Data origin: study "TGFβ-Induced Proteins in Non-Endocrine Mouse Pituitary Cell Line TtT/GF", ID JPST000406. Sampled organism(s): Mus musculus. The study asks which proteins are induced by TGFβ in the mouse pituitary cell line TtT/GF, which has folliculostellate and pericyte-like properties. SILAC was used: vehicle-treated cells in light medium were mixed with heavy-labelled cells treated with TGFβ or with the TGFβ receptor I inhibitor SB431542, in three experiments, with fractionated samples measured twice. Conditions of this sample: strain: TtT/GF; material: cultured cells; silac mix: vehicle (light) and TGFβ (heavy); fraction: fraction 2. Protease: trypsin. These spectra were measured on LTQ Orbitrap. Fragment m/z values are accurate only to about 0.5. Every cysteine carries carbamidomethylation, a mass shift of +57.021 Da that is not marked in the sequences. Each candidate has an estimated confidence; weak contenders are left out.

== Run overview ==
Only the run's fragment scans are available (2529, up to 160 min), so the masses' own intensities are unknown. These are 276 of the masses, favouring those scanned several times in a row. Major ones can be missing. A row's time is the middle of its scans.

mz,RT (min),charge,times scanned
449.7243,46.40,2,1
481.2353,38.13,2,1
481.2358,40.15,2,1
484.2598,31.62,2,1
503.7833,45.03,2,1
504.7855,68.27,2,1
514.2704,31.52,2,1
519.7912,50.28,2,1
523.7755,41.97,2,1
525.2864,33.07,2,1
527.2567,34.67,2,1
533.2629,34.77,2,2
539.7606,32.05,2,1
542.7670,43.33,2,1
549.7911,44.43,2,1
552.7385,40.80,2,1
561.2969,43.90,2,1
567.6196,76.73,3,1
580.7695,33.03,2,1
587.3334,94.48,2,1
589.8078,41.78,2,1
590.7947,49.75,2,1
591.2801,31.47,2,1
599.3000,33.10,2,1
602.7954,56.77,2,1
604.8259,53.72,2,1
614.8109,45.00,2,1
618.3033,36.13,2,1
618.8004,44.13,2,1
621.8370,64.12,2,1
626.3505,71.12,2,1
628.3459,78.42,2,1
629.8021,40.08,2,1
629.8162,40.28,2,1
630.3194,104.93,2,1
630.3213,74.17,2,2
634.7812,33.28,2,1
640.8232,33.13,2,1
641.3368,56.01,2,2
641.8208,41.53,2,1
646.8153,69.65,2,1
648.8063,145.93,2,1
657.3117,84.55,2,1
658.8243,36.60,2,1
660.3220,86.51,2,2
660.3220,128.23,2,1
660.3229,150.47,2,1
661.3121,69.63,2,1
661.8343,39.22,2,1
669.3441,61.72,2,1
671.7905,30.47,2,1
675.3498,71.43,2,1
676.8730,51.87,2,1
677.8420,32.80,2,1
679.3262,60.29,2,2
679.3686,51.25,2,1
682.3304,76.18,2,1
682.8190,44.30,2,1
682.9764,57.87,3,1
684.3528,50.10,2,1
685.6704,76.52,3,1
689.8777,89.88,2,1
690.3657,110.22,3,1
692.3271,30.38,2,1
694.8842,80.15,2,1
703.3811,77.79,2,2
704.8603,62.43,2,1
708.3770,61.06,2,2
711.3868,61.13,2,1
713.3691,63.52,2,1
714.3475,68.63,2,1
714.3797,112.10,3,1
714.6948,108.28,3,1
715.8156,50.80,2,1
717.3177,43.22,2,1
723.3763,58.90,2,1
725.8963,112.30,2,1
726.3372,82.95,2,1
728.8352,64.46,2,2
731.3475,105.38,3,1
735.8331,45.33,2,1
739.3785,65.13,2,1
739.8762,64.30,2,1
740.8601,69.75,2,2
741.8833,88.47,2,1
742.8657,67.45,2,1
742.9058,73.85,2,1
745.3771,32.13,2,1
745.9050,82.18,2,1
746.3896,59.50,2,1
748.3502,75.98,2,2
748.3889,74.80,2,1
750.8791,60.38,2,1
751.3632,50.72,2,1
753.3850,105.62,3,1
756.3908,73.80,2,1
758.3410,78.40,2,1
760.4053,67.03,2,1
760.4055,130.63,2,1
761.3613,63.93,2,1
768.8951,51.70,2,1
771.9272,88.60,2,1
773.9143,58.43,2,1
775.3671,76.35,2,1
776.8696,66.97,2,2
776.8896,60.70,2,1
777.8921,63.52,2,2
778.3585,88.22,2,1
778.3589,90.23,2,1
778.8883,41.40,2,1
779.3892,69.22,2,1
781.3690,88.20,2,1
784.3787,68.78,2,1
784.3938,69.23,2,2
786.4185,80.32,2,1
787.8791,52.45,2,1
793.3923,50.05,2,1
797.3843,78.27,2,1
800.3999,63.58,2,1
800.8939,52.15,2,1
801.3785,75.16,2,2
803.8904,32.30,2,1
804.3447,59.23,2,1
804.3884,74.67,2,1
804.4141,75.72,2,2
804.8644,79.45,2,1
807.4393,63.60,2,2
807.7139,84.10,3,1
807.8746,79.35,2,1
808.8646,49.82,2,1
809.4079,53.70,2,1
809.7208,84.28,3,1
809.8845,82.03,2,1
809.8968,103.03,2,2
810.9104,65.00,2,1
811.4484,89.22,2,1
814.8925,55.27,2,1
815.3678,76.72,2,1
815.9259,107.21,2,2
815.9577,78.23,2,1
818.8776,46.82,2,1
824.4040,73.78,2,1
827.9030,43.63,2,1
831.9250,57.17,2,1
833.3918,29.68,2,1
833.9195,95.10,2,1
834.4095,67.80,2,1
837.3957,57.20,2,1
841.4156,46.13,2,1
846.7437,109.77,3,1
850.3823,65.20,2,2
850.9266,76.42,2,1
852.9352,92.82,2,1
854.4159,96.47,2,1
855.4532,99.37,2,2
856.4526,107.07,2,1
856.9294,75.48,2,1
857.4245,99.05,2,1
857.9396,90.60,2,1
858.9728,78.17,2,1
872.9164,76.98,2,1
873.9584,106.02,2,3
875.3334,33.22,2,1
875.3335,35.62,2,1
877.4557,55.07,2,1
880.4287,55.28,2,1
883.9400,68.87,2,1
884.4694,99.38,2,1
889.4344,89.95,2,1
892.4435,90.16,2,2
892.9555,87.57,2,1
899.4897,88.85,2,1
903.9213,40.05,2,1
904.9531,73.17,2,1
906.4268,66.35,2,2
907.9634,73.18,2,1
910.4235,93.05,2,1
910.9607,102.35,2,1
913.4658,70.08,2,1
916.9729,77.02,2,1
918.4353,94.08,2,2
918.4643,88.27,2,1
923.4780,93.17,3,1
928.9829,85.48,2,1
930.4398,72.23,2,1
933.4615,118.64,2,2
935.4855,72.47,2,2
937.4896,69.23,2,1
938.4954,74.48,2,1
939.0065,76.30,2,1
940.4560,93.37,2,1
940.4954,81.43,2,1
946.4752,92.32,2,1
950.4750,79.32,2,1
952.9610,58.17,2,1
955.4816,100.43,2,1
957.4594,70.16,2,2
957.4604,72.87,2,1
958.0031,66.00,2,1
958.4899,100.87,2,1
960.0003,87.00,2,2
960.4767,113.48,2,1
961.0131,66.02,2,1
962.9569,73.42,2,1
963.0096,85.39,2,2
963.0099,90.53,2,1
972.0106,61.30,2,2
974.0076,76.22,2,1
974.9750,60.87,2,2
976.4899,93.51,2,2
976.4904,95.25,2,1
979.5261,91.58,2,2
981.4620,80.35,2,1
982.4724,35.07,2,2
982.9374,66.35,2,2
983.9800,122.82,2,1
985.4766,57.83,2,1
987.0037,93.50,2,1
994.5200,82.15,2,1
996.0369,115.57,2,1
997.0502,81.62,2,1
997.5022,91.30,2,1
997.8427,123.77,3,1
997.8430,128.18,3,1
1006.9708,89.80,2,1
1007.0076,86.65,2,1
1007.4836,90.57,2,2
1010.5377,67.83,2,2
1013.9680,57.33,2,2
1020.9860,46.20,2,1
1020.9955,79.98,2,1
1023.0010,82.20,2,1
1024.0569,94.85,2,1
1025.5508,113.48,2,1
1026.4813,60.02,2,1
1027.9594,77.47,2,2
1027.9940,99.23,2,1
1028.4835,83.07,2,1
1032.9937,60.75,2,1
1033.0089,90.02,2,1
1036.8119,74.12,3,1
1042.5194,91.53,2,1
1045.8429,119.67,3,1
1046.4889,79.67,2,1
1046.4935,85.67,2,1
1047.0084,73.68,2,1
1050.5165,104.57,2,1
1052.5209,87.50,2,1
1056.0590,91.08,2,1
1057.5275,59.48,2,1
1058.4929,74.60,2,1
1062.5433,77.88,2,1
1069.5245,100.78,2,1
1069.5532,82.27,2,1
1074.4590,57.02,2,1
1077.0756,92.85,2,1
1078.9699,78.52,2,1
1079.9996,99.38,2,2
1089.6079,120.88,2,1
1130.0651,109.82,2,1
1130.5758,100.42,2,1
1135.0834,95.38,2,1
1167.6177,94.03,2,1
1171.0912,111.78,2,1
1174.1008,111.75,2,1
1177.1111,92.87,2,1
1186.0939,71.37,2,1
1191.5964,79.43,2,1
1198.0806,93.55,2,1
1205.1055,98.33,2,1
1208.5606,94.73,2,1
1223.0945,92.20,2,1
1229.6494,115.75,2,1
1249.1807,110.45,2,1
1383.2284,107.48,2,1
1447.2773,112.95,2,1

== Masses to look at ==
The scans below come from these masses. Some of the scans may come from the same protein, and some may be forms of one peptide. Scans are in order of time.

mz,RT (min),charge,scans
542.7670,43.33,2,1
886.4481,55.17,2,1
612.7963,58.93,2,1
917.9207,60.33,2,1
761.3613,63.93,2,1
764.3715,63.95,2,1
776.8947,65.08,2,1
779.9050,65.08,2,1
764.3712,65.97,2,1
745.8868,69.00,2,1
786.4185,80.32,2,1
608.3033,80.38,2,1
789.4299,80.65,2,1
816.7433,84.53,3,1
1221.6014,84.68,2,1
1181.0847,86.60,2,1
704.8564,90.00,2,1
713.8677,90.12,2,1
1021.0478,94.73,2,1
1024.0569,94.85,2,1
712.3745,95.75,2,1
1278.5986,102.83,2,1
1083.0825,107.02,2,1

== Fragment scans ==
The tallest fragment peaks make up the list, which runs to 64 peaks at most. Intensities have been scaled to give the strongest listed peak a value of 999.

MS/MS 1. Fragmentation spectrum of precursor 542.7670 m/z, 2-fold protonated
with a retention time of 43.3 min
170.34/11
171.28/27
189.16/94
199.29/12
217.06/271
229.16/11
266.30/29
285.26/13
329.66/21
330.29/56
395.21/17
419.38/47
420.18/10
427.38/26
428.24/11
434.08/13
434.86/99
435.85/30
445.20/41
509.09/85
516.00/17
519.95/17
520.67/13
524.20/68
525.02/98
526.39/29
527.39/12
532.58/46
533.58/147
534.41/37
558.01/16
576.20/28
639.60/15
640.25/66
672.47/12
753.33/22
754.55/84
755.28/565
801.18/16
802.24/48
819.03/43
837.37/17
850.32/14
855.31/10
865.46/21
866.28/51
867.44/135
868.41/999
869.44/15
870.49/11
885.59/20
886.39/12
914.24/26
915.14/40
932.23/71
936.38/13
Marked peaks: a2 (189.16) | b2 (217.06) | y2 (266.30) | b3 (330.29) | y7²⁺ (434.86) | b4 (445.20) | y4 (509.09) | p-H2O²⁺ (533.58) | b5 (576.20) | y5 (640.25) | y6 (755.28) | b7-NH3 (802.24) | y7 (868.41) | y7+i (869.44) | b8-H2O (914.24) | b8 (932.23)
Peptide matches:
- SEIDMNEIK(+6) (firm, 99%)
From: Annexin A1 (Anxa1, P10107)

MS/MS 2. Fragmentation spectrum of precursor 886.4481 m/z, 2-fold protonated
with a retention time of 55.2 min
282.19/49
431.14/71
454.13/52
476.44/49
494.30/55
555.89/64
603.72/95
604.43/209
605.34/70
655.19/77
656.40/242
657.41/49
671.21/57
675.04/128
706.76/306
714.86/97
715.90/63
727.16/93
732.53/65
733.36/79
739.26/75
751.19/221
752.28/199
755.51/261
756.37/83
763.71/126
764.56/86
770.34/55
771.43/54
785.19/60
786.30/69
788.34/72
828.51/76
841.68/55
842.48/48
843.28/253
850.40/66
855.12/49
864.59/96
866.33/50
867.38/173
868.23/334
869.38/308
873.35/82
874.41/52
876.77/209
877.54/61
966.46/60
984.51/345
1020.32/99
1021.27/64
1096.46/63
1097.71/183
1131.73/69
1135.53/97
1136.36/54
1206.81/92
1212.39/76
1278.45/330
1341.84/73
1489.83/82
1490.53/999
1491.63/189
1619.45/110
Marked peaks: y2 (282.19) | b4 (431.14) | y4 (494.30) | y5 (656.40) | y5+i (657.41) | y12²⁺ (671.21) | b6 (675.04) | y13²⁺ (706.76) | y6 (727.16) | b7-H2O (770.34) | b7 (788.34) | y7 (828.51) | y8-H2O (867.38) | y8-NH3 (868.23) | y9-H2O (966.46) | y9 (984.51) | y10 (1097.71) | y11 (1212.39) | b12 (1278.45) | b14 (1490.53) | b14+i (1491.63) | b15 (1619.45)
Peptide matches:
- MLDAEDIVGTAR(+6)PDEK(+6) (firm, 99%)
From: Alpha-actinin-1 (Actn1, Q7TPR4)

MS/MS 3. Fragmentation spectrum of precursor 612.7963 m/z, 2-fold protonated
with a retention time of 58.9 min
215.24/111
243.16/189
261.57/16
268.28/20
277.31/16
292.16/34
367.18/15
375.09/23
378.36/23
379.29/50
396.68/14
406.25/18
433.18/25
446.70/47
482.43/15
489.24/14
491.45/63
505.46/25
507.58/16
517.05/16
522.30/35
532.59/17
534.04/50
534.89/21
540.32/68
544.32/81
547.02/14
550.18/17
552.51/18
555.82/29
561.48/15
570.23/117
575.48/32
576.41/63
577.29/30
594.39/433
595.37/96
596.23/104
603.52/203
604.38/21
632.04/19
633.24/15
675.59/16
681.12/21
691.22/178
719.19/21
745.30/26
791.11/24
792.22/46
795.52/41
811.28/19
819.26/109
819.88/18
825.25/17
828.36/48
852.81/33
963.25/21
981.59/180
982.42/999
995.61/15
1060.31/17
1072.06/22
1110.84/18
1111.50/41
Marked peaks: a2 (215.24) | b2 (243.16) | y2 (268.28) | a3 (378.36) | y3-H2O (379.29) | b4 (534.04) | b4+i (534.89) | y4 (544.32) | p-H2O²⁺ (603.52) | b5 (681.12) | y5 (691.22) | y6 (819.26) | b6 (828.36) | y7 (982.42) | y8 (1111.50)
Peptide matches:
- IEYQFFEDK(+6) (firm, 99%)
From: UDP-glucose:glycoprotein glucosyltransferase 1 (Uggt1, Q6P5E4)

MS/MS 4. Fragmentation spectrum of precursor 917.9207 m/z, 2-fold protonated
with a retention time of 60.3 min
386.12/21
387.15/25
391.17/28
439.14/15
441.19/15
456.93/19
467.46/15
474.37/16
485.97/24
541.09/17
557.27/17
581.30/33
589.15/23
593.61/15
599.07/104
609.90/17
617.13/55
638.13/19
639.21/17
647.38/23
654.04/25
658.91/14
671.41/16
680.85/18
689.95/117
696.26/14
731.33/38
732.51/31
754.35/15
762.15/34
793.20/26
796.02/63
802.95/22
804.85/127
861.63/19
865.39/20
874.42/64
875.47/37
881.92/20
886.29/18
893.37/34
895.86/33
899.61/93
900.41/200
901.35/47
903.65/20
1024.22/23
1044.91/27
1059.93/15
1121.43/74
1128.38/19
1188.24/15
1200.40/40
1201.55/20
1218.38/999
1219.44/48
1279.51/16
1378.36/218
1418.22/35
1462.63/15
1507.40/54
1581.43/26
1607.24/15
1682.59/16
Marked peaks: a5 (589.15) | b5-H2O (599.07) | b5 (617.13) | y5 (647.38) | y11²⁺ (689.95) | y6 (762.15) | b7-H2O (793.20) | y13²⁺ (804.85) | y7 (893.37) | y8 (1024.22) | y9 (1121.43) | y10-H2O (1200.40) | y10-H2O+i (1201.55) | y10 (1218.38) | y10+i (1219.44) | y11 (1378.36) | y12 (1507.40) | b13 (1581.43)
Peptide matches:
- LLTECPPMMDTEYTK(+6) (firm, 99%)
From: Exportin-2 (Cse1l, Q9ERK4)

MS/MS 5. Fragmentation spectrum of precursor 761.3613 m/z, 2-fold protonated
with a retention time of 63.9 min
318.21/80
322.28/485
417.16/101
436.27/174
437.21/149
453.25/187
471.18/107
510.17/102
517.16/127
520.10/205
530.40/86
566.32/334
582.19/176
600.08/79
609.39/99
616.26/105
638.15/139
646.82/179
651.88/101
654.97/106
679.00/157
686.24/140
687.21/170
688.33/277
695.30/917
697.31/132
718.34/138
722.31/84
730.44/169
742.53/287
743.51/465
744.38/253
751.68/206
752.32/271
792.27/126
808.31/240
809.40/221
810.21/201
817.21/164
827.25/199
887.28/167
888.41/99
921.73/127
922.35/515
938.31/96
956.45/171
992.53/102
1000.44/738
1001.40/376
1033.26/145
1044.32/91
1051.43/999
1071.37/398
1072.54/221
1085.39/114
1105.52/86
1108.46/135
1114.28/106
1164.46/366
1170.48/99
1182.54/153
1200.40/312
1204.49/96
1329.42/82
Marked peaks: y2 (322.28) | b5-H2O (453.25) | b5 (471.18) | y4 (566.32) | b6-H2O (582.19) | b6 (600.08) | y10²⁺ (646.82) | y5 (695.30) | b7-NH3 or y11²⁺ (697.31) | p-H2O²⁺ (752.32) | y6 (808.31) | b8 (827.25) | y7 (922.35) | b9-H2O (938.31) | b9 (956.45) | y8 (1051.43) | b10 (1085.39) | y9 (1164.46) | b11-H2O (1182.54) | b11 (1200.40) | b12-H2O (1329.42)
Peptide matches:
- AGTQIENIEEDFR (firm, 99%)
From: Alpha-actinin-1 (Actn1, Q7TPR4) (or a close relative)

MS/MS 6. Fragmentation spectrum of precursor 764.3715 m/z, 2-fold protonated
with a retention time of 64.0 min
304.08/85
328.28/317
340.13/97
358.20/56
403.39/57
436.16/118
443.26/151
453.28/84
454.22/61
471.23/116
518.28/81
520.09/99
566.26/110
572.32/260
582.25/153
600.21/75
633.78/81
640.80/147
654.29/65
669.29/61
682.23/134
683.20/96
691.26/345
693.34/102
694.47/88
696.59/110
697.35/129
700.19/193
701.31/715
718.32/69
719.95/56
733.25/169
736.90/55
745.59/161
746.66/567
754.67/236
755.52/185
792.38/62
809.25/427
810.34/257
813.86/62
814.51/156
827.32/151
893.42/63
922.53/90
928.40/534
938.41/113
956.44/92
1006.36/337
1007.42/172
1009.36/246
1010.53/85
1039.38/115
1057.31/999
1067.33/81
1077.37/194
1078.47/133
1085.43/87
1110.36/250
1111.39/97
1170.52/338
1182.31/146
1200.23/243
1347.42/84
Compared with scan 5, the neutral mass is about 6.02 Da heavier. Shared peaks include scan 5's b5, b6, b8, b9 and b10. Moved by the same mass: that scan's y2 to 328.28, y4 to 572.32, y5 to 701.31, y6 to 814.51, y7 to 928.40.
Marked peaks: y2 (328.28) | b4-H2O (340.13) | b4 (358.20) | y3 or a5 (443.26) | b5-H2O (453.28) | b5 (471.23) | y4 (572.32) | b6-H2O (582.25) | b6 (600.21) | b7-NH3 (697.35) | y5 (701.31) | y12-H2O²⁺ (719.95) | b8-H2O (809.25) | y6 (814.51) | b8 (827.32) | y7 (928.40) | b9-H2O (938.41) | b9 (956.44) | y8-H2O (1039.38) | y8 (1057.31) | b10-H2O (1067.33) | b10 (1085.43) | y9 (1170.52) | b12 (1347.42)
Peptide matches:
- AGTQIENIEEDFR(+6) (firm, 99%)
From: Alpha-actinin-1 (Actn1, Q7TPR4) (or a close relative)

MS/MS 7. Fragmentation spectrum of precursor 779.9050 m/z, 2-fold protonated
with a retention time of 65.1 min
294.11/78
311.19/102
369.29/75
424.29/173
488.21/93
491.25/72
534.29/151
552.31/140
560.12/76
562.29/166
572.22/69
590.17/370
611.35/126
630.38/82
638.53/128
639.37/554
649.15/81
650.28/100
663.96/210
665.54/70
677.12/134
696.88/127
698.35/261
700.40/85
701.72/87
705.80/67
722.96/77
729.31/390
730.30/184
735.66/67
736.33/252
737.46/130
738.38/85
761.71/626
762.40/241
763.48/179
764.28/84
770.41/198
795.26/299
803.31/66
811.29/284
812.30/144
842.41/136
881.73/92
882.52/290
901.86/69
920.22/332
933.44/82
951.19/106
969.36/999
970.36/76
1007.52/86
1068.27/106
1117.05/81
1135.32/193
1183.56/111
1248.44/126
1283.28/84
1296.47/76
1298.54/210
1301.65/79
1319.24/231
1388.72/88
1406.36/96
Marked peaks: y3-NH3 (294.11) | y3 (311.19) | y4 (424.29) | b4 (491.25) | y5-H2O (534.29) | y5 (552.31) | a5 (562.29) | b5-H2O (572.22) | b5 (590.17) | y6 (639.37) | a6 (649.15) | b6 (677.12) | y8 (795.26) | b8-H2O (803.31) | y9 (882.52) | b9 (920.22) | y10 (969.36) | y10+i (970.36) | b10 (1007.52) | y11 (1068.27) | b11 (1135.32) | y12 (1183.56) | b12 (1248.44) | y13 (1298.54) | b13-H2O (1301.65)
Peptide matches:
- IFDDVSSGVSQLASK(+6) (firm, 99%)
From: ADP-ribosylation factor GTPase-activating protein 1 (Arfgap1, Q9EPJ9)

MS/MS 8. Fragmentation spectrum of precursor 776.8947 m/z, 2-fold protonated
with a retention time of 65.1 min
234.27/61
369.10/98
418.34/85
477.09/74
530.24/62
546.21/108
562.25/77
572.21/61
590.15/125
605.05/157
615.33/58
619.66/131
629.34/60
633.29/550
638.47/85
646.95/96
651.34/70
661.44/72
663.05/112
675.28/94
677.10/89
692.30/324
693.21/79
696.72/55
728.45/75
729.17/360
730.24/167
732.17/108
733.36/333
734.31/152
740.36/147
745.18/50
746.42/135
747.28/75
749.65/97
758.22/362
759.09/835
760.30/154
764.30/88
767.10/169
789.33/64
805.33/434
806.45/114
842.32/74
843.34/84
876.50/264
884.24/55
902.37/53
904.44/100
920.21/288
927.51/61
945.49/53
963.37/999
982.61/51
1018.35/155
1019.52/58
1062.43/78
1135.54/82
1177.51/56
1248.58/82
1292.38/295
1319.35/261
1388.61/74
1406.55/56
Compared with scan 7, this peptide measures about 6.02 Da lighter. Shared peaks include scan 7's b5, b6, b9, b11 and b12. Moved by the same mass: scan 7's y4 to 418.34, y5 to 546.21, y6 to 633.29, y8 to 789.33, y9 to 876.50.
Marked peaks: y4 (418.34) | y5 (546.21) | a5 (562.25) | b5-H2O (572.21) | b5 (590.15) | y6-H2O (615.33) | y6 (633.29) | y13²⁺ (646.95) | b6 (677.10) | y7 (732.17) | b7 (764.30) | y8 (789.33) | y9 (876.50) | b9-H2O (902.37) | b9 (920.21) | y10-H2O (945.49) | y10 (963.37) | y11 (1062.43) | b11 (1135.54) | y12 (1177.51) | b12 (1248.58) | y13 (1292.38) | b13 (1319.35) | b14-H2O (1388.61) | b14 (1406.55)
Peptide matches:
- IFDDVSSGVSQLASK (firm, 99%)
From: ADP-ribosylation factor GTPase-activating protein 1 (Arfgap1, Q9EPJ9)

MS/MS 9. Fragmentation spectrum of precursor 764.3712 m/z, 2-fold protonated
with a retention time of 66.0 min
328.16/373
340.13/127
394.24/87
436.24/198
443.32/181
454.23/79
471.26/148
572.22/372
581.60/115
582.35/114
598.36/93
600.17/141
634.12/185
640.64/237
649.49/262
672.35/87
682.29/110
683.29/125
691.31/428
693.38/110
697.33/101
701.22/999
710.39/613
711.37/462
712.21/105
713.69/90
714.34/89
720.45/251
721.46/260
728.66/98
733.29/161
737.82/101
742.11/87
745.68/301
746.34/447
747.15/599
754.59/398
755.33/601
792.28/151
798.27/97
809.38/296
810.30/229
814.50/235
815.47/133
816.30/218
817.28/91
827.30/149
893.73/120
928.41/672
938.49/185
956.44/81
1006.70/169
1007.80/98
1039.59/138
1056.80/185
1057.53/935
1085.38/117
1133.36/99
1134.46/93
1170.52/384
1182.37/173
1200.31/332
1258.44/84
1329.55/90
Same precursor as scan 6, but 2 min later. Recurring here: scan 6's b10, y2, y4, y5, y6, y7, y8 and y9.
Marked peaks: y2 (328.16) | b4-H2O (340.13) | y3 or a5 (443.32) | b5-NH3 (454.23) | b5 (471.26) | y4 (572.22) | b6 (600.17) | y5-H2O (683.29) | b7-NH3 (697.33) | y5 (701.22) | b7 (714.34) | p-H2O²⁺ (755.33) | b8-H2O (809.38) | y6 (814.50) | y6+i (815.47) | b8 (827.30) | y7 (928.41) | b9-H2O (938.49) | b9 (956.44) | y8 (1057.53) | b10 (1085.38) | y9 (1170.52) | b12-H2O (1329.55)
Peptide matches:
- AGTQIENIEEDFR(+6) (firm, 99%)
From: Alpha-actinin-1 (Actn1, Q7TPR4) (or a close relative)

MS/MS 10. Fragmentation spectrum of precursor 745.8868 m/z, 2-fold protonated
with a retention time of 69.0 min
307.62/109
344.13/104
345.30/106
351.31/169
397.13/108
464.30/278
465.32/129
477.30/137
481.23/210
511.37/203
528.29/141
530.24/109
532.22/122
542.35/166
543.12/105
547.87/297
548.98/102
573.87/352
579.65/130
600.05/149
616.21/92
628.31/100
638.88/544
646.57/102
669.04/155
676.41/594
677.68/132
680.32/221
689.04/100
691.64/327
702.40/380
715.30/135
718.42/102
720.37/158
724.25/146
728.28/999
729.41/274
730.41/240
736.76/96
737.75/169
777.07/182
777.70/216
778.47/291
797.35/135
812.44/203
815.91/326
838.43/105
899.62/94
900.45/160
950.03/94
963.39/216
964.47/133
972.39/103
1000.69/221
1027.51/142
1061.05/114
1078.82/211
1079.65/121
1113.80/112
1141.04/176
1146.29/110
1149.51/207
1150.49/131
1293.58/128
Marked peaks: y3 (351.31) | y4 (464.30) | b6 (528.29) | y6 (676.41) | p-H2O²⁺ (736.76) | b8-H2O (797.35) | y8 (963.39) | y8+i (964.47) | b10 (1027.51) | y10 (1149.51) | y10+i (1150.49) | b13-NH3 (1293.58)
Peptide matches:
- GVGQADWTPDLGLR(+6) (firm, 99%)
From: 182 kDa tankyrase-1-binding protein (Tnks1bp1, P58871)

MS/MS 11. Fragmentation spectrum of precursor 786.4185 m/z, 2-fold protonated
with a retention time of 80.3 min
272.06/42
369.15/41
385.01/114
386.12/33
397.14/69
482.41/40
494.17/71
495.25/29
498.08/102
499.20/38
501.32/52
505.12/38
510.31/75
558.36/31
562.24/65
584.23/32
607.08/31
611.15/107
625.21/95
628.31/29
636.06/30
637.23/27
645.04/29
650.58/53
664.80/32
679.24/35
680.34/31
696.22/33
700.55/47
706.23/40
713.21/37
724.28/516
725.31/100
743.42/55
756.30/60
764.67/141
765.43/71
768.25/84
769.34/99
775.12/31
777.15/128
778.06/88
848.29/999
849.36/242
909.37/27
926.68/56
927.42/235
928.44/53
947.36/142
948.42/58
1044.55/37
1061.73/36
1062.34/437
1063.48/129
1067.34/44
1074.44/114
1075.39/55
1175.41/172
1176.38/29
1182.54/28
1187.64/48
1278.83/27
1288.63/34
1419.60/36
Marked peaks: a4 (369.15) | b4 (397.14) | y4 (505.12) | b5 (510.31) | b6 (625.21) | b7-H2O (706.23) | b7 (724.28) | b7+i (725.31) | p-H2O²⁺ (777.15) | y7 (848.29) | y7+i (849.36) | y8 (947.36) | y8+i (948.42) | y9 (1062.34) | y9+i (1063.48) | b10 (1067.34) | y10 (1175.41) | y10+i (1176.38) | y11 (1288.63)
Peptide matches:
- VLALLDVPDMTQEK (firm, 99%)
From: Golgi-resident adenosine 3',5'-bisphosphate 3'-phosphatase (Bpnt2, Q80V26)

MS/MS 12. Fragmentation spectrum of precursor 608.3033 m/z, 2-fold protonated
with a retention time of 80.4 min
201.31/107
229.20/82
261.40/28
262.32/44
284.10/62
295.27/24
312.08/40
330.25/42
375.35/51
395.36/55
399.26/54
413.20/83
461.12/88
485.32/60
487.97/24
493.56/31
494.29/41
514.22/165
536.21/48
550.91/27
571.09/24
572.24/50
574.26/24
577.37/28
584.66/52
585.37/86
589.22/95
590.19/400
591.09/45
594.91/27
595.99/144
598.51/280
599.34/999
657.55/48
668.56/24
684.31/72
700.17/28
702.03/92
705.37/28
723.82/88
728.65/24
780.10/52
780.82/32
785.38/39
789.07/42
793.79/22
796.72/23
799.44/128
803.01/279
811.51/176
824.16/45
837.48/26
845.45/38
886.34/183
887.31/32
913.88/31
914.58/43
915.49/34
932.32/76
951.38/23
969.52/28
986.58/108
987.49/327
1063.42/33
Marked peaks: a2 (201.31) | b2 (229.20) | y2 (284.10) | b3-H2O (312.08) | b3 (330.25) | b4-H2O (399.26) | y3 (413.20) | y4 (514.22) | b5-H2O (585.37) | p-H2O²⁺ (599.34) | b6-H2O (684.31) | b7-H2O (785.38) | y6 (799.44) | y7 (886.34) | y7+i (887.31) | b8 (932.32) | y8-H2O (969.52) | y8 (987.49) | b9 (1063.42)
Peptide matches:
- DLTSWVTEMK(+6) (firm, 99%)
From: Spectrin alpha chain, non-erythrocytic 1 (Sptan1, P16546)

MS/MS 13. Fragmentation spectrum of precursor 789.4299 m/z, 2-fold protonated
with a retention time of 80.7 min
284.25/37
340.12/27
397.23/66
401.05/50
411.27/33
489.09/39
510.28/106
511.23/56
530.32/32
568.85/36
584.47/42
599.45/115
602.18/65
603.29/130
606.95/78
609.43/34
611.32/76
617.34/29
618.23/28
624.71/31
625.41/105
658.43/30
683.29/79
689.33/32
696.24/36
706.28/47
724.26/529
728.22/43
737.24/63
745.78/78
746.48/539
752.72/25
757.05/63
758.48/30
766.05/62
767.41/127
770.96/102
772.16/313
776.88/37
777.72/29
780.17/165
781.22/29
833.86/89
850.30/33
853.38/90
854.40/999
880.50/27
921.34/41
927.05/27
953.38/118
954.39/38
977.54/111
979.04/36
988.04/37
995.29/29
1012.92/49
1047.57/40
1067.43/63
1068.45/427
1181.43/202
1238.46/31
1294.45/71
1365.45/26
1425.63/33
Relative to scan 11, this peptide measures about 6.02 Da heavier. The peaks in common include scan 11's b4, b5, b6, b7 and b10. Moved by the same mass: scan 11's y7 to 854.40, y8 to 953.38, y9 to 1068.45, y10 to 1181.43, y11 to 1294.45.
Marked peaks: b3 (284.25) | b4 (397.23) | b5 (510.28) | b6 (625.41) | y12²⁺ (683.29) | b7-H2O (706.28) | b7 (724.26) | p-H2O²⁺ (780.17) | y7 (854.40) | y8 (953.38) | y8+i (954.39) | b10 (1067.43) | y9 (1068.45) | y10 (1181.43) | y11 (1294.45) | b13 (1425.63)
Peptide matches:
- VLALLDVPDMTQEK(+6) (firm, 99%)
From: Golgi-resident adenosine 3',5'-bisphosphate 3'-phosphatase (Bpnt2, Q80V26)

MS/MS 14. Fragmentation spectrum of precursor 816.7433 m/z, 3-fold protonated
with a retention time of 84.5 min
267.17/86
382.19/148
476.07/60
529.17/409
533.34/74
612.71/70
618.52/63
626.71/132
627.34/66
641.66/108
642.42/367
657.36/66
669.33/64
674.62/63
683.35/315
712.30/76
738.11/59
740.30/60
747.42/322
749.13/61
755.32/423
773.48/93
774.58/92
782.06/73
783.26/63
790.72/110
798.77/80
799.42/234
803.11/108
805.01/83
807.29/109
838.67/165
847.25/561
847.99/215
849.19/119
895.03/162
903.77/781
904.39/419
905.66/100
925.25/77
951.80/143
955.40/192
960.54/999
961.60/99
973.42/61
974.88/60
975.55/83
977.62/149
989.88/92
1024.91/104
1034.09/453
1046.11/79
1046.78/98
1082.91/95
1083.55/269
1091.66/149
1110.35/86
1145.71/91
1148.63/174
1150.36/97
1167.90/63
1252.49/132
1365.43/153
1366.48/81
Marked peaks: y2 (267.17) | y3 (382.19) | y4 (529.17) | b10²⁺ (626.71) | y5 (642.42) | b11²⁺ (683.35) | b12²⁺ (747.42) | y6 (755.32) | b14²⁺ (847.25) | b15-H2O²⁺ (895.03) | b15²⁺ (903.77) | y15²⁺ (925.25) | y8 (955.40) | b16²⁺ (960.54) | y16²⁺ (989.88) | b17-H2O²⁺ (1024.91) | b17²⁺ (1034.09) | y17²⁺ (1046.78) | b18-NH3²⁺ or b18-H2O²⁺ (1082.91) | y9 (1083.55) | b18²⁺ (1091.66) | y18²⁺ (1110.35) | b19²⁺ (1148.63) | y19²⁺ (1167.90) | b10 (1252.49) | b11 (1365.43) | b11+i (1366.48)
Peptide matches:
- IDQLECDHQLIQEALIFDNK(+6) (firm, 99%)
From: Alpha-actinin-1 (Actn1, Q7TPR4)

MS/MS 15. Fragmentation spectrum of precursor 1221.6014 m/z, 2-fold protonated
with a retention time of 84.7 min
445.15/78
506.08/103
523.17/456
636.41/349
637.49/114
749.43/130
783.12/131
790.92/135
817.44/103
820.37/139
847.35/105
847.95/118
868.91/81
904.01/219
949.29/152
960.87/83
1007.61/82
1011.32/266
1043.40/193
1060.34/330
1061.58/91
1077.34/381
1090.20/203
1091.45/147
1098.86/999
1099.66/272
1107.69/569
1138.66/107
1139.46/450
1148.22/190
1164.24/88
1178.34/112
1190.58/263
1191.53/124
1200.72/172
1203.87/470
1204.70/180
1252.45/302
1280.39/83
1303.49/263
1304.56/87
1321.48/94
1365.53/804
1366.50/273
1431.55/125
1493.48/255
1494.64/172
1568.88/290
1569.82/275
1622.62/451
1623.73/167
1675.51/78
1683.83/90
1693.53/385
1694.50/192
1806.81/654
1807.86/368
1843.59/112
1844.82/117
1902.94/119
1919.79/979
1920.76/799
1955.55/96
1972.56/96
Compared with scan 14, this peptide measures about 6.02 Da lighter. Recurring here: that scan's b10, b11, b14²⁺ and b15²⁺. Shifted by that mass: scan 14's y4 to 523.17, y5 to 636.41, y6 to 749.43, y8 to 949.29, y9 to 1077.34.
Marked peaks: y4-NH3 (506.08) | y4 (523.17) | y5 (636.41) | y5+i (637.49) | y6 (749.43) | y7 (820.37) | b14²⁺ (847.35) | b15²⁺ (904.01) | y8 (949.29) | b8 (1011.32) | y17²⁺ (1043.40) | y9 (1077.34) | y18²⁺ (1107.69) | b9 (1139.46) | y10 (1190.58) | y10+i (1191.53) | b10 (1252.45) | y11 (1303.49) | y11+i (1304.56) | b11 (1365.53) | b11+i (1366.50) | y12 (1431.55) | b12 (1493.48) | b12+i (1494.64) | y13 (1568.88) | y13+i (1569.82) | b13 (1622.62) | b13+i (1623.73) | b14-H2O (1675.51) | y14 (1683.83) | b14 (1693.53) | b14+i (1694.50) | b15 (1806.81) | b15+i (1807.86) | y15 (1843.59) | b16-NH3 (1902.94) | b16 (1919.79) | b16+i (1920.76)
Peptide matches:
- IDQLECDHQLIQEALIFDNK (firm, 99%)
From: Alpha-actinin-1 (Actn1, Q7TPR4)

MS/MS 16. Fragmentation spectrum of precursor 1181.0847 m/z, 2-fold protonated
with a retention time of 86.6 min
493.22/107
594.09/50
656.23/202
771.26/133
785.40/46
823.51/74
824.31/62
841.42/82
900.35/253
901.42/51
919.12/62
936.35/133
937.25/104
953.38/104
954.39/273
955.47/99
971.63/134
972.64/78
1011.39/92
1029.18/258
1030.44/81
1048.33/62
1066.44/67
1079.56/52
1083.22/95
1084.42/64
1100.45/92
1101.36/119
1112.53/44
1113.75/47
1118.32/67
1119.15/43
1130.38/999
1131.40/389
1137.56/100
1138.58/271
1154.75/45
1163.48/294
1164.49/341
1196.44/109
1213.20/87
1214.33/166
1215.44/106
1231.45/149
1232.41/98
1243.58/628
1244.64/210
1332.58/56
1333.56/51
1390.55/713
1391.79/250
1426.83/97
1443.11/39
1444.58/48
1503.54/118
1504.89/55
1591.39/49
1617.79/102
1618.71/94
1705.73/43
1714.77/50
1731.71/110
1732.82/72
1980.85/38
Marked peaks: y4 (493.22) | y5 (656.23) | y6 (771.26) | y7 (900.35) | y7+i (901.42) | b9-H2O (953.38) | b9-NH3 (954.39) | b9-NH3+i (955.47) | y8-H2O (1011.39) | b10-H2O (1100.45) | b10-NH3 (1101.36) | y9-H2O (1112.53) | b10 (1118.32) | b10+i (1119.15) | y9 (1130.38) | y9+i (1131.40) | y19²⁺ (1137.56) | b11 (1231.45) | b11+i (1232.41) | y10 (1243.58) | y10+i (1244.64) | b12 (1332.58) | b12+i (1333.56) | y11 (1390.55) | b13-NH3 (1444.58) | y12 (1503.54) | y13 (1617.79) | y13+i (1618.71) | b15 (1705.73) | y14-NH3 (1714.77) | y14 (1731.71) | y14+i (1732.82)
Peptide matches:
- SVNESLNNLFITEEDYQALR(+6) (firm, 99%)
From: Clathrin heavy chain 1 (Cltc, Q68FD5)

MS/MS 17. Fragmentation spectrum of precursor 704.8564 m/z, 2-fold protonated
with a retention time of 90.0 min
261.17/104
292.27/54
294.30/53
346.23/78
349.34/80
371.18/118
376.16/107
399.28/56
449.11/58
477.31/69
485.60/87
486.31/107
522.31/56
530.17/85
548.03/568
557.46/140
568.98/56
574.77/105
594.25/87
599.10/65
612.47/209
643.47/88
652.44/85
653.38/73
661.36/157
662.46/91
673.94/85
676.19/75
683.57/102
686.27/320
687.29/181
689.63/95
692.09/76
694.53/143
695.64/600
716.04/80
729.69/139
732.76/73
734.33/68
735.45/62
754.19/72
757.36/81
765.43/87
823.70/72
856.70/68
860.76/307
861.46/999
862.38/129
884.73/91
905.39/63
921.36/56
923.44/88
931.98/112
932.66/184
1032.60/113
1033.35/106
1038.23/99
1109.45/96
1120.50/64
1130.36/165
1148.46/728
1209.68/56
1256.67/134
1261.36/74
Marked peaks: b2 (261.17) | y3 (371.18) | b3 (376.16) | a4 (449.11) | b4 (477.31) | y4 (486.31) | b5-H2O (530.17) | b5 (548.03) | y10²⁺ (574.77) | p-H2O²⁺ (695.64) | y7 (861.46) | y7+i (862.38) | b8-H2O (905.39) | b8 (923.44) | y8 (932.66) | y9 (1033.35) | b10 (1109.45) | y10 (1148.46) | b11 (1256.67)
Peptide matches:
- FLDTAFDLDAFK(+6) (firm, 99%)
From: 2-oxoglutarate dehydrogenase complex component E1 (Ogdh, Q60597)

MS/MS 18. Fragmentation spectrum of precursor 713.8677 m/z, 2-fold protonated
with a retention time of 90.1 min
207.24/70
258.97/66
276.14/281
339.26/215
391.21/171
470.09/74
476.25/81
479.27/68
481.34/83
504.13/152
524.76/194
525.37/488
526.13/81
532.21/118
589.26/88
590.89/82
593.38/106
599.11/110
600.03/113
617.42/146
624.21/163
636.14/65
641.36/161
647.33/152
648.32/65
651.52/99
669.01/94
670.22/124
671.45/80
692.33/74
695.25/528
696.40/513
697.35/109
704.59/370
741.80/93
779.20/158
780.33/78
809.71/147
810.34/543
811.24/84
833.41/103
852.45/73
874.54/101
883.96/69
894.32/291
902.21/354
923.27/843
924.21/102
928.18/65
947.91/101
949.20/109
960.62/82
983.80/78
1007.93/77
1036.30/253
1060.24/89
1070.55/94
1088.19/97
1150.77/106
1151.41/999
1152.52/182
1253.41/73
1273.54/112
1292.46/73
Marked peaks: b2-NH3 (258.97) | b2 (276.14) | y3 or y6-H2O²⁺ (339.26) | b3 (391.21) | a4 (476.25) | b4 (504.13) | y4 (525.37) | a5 (589.26) | b5-H2O (599.11) | b5-NH3 (600.03) | b5 (617.42) | y5 (624.21) | y6 (695.25) | p-H2O²⁺ (704.59) | y7 (810.34) | y7+i (811.24) | b8 (902.21) | y8 (923.27) | y8+i (924.21) | y9 (1036.30) | b9-H2O (1070.55) | y10 (1151.41) | y10+i (1152.52)
Peptide matches:
- FQDLLDAVWADK(+6) (firm, 99%)
From: Thrombospondin-1 (Thbs1, P35441)

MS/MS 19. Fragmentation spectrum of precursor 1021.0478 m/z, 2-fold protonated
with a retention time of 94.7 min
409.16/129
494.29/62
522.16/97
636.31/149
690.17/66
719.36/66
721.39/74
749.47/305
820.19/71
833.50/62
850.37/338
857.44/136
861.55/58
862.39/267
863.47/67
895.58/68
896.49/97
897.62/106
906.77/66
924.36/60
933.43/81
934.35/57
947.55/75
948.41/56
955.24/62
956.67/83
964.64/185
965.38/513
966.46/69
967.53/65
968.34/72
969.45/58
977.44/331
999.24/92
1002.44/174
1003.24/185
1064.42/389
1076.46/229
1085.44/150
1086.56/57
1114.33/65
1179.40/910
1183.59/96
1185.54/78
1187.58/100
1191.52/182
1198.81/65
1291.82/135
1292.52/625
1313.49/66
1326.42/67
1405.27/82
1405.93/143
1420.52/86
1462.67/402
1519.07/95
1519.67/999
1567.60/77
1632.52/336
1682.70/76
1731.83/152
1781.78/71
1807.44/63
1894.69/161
Marked peaks: b4 (409.16) | a5 (494.29) | b5 (522.16) | b7 (636.31) | y6 (690.17) | a8 (721.39) | b8 (749.47) | y7 (850.37) | y16-H2O²⁺ (857.44) | b9 (862.39) | b9+i (863.47) | y18²⁺ (964.64) | y8 (965.38) | y8+i (966.46) | b10 (977.44) | y9 (1064.42) | b11 (1076.46) | y10 (1179.40) | b12 (1191.52) | y11 (1292.52) | b14-H2O (1420.52) | y13 (1462.67) | y14 (1519.67) | b15 (1567.60) | y15 (1632.52) | b16 (1682.70) | y16 (1731.83) | b17 (1781.78) | b18 (1894.69)
Peptide matches:
- LPVVIGGLLDVDCSEDVIK (firm, 99%)
From: Clathrin heavy chain 1 (Cltc, Q68FD5)

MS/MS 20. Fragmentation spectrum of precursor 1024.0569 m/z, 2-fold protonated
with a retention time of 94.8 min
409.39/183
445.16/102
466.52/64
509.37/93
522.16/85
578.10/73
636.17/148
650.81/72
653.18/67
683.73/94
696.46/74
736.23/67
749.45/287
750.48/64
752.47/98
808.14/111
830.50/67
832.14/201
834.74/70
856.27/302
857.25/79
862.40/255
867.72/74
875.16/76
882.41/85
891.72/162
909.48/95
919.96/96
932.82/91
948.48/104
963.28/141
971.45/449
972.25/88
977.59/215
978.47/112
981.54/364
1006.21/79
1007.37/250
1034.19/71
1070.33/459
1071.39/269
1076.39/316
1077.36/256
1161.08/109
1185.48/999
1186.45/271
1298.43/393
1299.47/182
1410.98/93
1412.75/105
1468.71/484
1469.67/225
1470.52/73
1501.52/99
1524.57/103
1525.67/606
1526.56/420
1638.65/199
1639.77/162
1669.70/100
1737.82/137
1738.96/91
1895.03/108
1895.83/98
Relative to scan 19, this peptide measures about 6.02 Da heavier. The peaks in common include scan 19's b4, b5, b7, b8, b9, b10, b11 and b18. Moved by the same mass: that scan's y6 to 696.46, y7 to 856.27, y8 to 971.45, y9 to 1070.33, y10 to 1185.48.
Marked peaks: b4 (409.39) | b5 (522.16) | b7 (636.17) | y6 (696.46) | b8 (749.45) | b8+i (750.48) | y7 (856.27) | y7+i (857.25) | b9 (862.40) | y8 (971.45) | y8+i (972.25) | b10 (977.59) | b10+i (978.47) | y9 (1070.33) | y9+i (1071.39) | b11 (1076.39) | b11+i (1077.36) | y10 (1185.48) | y10+i (1186.45) | y11 (1298.43) | y11+i (1299.47) | y13 (1468.71) | y13+i (1469.67) | y14 (1525.67) | y14+i (1526.56) | y15 (1638.65) | y15+i (1639.77) | y16 (1737.82) | y16+i (1738.96) | b18 (1895.03)
Peptide matches:
- LPVVIGGLLDVDCSEDVIK(+6) (firm, 99%)
From: Clathrin heavy chain 1 (Cltc, Q68FD5)

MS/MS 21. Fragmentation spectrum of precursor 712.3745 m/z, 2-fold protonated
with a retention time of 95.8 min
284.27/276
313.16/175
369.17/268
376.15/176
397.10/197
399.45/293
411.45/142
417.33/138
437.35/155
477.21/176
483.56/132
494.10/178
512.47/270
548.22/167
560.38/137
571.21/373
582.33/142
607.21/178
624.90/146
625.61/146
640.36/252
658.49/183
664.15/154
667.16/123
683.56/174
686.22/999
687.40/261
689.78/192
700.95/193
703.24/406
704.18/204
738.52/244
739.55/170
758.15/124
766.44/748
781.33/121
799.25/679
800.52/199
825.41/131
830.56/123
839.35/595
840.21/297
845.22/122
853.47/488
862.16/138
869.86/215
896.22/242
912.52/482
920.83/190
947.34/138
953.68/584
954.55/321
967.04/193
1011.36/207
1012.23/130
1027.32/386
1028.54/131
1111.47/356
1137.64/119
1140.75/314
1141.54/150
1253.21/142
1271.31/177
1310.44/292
Marked peaks: b3 (284.27) | y2 (313.16) | a4 (369.17) | b4 (397.10) | b5 (512.47) | y4 (571.21) | b6-H2O (607.21) | y5 (686.22) | y5+i (687.40) | p-H2O²⁺ (703.24) | b7 (738.52) | y6-H2O (781.33) | y6 (799.25) | b8 (853.47) | y7 (912.52) | y8 (1027.32) | b10 (1111.47) | y9 (1140.75) | y11 (1310.44)
Peptide matches:
- LGILDLLDEECK(+6) (firm, 99%)
From: Unconventional myosin-Va (Myo5a, Q99104) (or a close relative)

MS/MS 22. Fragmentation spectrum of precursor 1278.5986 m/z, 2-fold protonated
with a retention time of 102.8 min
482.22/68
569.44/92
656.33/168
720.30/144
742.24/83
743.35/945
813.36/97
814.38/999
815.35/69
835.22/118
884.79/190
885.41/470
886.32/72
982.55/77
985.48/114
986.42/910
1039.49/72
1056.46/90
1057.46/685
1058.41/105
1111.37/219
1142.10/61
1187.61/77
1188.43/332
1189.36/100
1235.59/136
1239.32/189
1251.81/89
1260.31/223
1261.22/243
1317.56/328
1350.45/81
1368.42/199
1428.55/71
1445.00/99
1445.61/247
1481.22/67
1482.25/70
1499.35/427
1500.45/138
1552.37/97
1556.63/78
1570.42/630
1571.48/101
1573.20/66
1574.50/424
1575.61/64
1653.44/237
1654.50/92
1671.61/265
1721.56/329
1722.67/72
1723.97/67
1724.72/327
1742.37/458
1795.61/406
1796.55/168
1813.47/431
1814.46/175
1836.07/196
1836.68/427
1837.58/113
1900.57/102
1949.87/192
Marked peaks: y4 (482.22) | y5 (569.44) | y6 (656.33) | b6 (720.30) | y7 (743.35) | y8 (814.38) | y8+i (815.35) | b7 (835.22) | y9 (885.41) | y9+i (886.32) | b8 (982.55) | y10 (986.42) | y11-H2O (1039.49) | y11 (1057.46) | y11+i (1058.41) | b9 (1111.37) | y21²⁺ (1142.10) | y12 (1188.43) | y12+i (1189.36) | b10 (1239.32) | y13 (1317.56) | b11-H2O (1350.45) | b11 (1368.42) | y14-NH3 (1428.55) | y14 (1445.61) | b12-NH3 (1482.25) | b12 (1499.35) | b12+i (1500.45) | b13-H2O (1552.37) | y15-H2O (1556.63) | b13 (1570.42) | b13+i (1571.48) | y15 (1574.50) | y15+i (1575.61) | b14-H2O (1653.44) | b14-H2O+i (1654.50) | b14 (1671.61) | y16 (1721.56) | y16+i (1722.67) | b15-H2O (1724.72) | b16-H2O (1795.61) | b16-H2O+i (1796.55) | b16 (1813.47) | b16+i (1814.46) | y17 (1836.68) | y17+i (1837.58) | b17 (1900.57) | y18 (1949.87)
Peptide matches:
- LCYVALDFEQEMATAASSSSLEK(+6) (firm, 99%)
From: Actin, cytoplasmic 2 (Actg1, P63260) (or a close relative)

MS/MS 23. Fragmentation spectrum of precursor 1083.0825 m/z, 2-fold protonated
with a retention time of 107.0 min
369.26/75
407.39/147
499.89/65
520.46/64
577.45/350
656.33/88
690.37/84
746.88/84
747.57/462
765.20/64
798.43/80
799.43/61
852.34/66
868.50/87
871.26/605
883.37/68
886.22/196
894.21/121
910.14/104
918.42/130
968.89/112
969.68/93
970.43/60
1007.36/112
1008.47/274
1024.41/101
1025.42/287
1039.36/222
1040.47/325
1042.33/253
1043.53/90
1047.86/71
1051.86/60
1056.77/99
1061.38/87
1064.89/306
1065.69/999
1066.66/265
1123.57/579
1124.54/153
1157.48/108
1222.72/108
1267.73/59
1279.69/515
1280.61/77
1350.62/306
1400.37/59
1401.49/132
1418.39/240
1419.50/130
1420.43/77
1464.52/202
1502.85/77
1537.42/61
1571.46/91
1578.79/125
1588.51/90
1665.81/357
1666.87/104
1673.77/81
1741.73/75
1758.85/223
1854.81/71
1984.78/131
Marked peaks: y3 (407.39) | y4 (520.46) | y5 (577.45) | y6 (690.37) | y7 (747.57) | b8-NH3 (798.43) | y17²⁺ (883.37) | b9 (886.22) | y8 (894.21) | y18²⁺ (918.42) | y19²⁺ (968.89) | y9 (1008.47) | b11-H2O (1024.41) | b11-NH3 or y20²⁺ (1025.42) | b11 (1042.33) | b11+i (1043.53) | y10 (1123.57) | y10+i (1124.54) | b12 (1157.48) | y11 (1222.72) | y12 (1279.69) | y12+i (1280.61) | y13 (1350.62) | b14-H2O (1400.37) | b14-NH3 (1401.49) | b14 (1418.39) | b14+i (1419.50) | y14 (1464.52) | y15 (1578.79) | b16 (1588.51) | y16 (1665.81) | y16+i (1666.87) | b18-NH3 (1741.73) | b18 (1758.85) | b19-NH3 (1854.81) | b20 (1984.78)
Peptide matches:
- DLTAVSNNAGVDNFGLGLLLR(+6) (firm, 99%)
From: Succinyl-CoA:3-ketoacid coenzyme A transferase 1, mitochondrial (Oxct1, Q9D0K2)

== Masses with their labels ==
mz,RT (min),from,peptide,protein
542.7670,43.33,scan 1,SEIDMNEIK(+6),Anxa1
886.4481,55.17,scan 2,MLDAEDIVGTAR(+6)PDEK(+6),Actn1
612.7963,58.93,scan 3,IEYQFFEDK(+6),Uggt1
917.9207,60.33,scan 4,LLTECPPMMDTEYTK(+6),Cse1l
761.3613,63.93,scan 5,AGTQIENIEEDFR,Actn1 (or a close relative)
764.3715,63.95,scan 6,AGTQIENIEEDFR(+6),Actn1 (or a close relative)
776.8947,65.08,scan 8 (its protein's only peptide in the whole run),IFDDVSSGVSQLASK,Arfgap1 (rests on one peptide)
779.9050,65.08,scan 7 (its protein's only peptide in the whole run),IFDDVSSGVSQLASK(+6),Arfgap1 (rests on one peptide)
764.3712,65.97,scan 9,AGTQIENIEEDFR(+6),Actn1 (or a close relative)
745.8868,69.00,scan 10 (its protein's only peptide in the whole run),GVGQADWTPDLGLR(+6),Tnks1bp1 (rests on one peptide)
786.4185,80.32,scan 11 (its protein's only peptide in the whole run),VLALLDVPDMTQEK,Bpnt2 (rests on one peptide)
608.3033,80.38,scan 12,DLTSWVTEMK(+6),Sptan1
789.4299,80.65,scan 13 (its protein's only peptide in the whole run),VLALLDVPDMTQEK(+6),Bpnt2 (rests on one peptide)
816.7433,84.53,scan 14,IDQLECDHQLIQEALIFDNK(+6),Actn1
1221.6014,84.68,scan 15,IDQLECDHQLIQEALIFDNK,Actn1
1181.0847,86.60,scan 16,SVNESLNNLFITEEDYQALR(+6),Cltc
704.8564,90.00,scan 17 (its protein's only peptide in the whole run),FLDTAFDLDAFK(+6),Ogdh (rests on one peptide)
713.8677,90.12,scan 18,FQDLLDAVWADK(+6),Thbs1
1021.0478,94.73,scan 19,LPVVIGGLLDVDCSEDVIK,Cltc
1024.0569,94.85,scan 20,LPVVIGGLLDVDCSEDVIK(+6),Cltc
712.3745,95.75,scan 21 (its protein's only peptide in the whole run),LGILDLLDEECK(+6),Myo5a (or a close relative) (rests on one peptide)
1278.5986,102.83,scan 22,LCYVALDFEQEMATAASSSSLEK(+6),Actg1 (or a close relative)
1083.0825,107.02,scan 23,DLTAVSNNAGVDNFGLGLLLR(+6),Oxct1

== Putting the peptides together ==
- Scans 2, 5, 6, 9, 14 and 15: 3 peptides of Alpha-actinin-1 (Actn1, Q7TPR4). These scans cover residues 48-60, 221-236 and 685-704 of its 892 residues. 1 of the peptides could also come from a close relative.
- Scans 16, 19 and 20: 2 peptides of Clathrin heavy chain 1 (Cltc, Q68FD5). These scans cover residues 812-830 and 1462-1481 of its 1675 residues.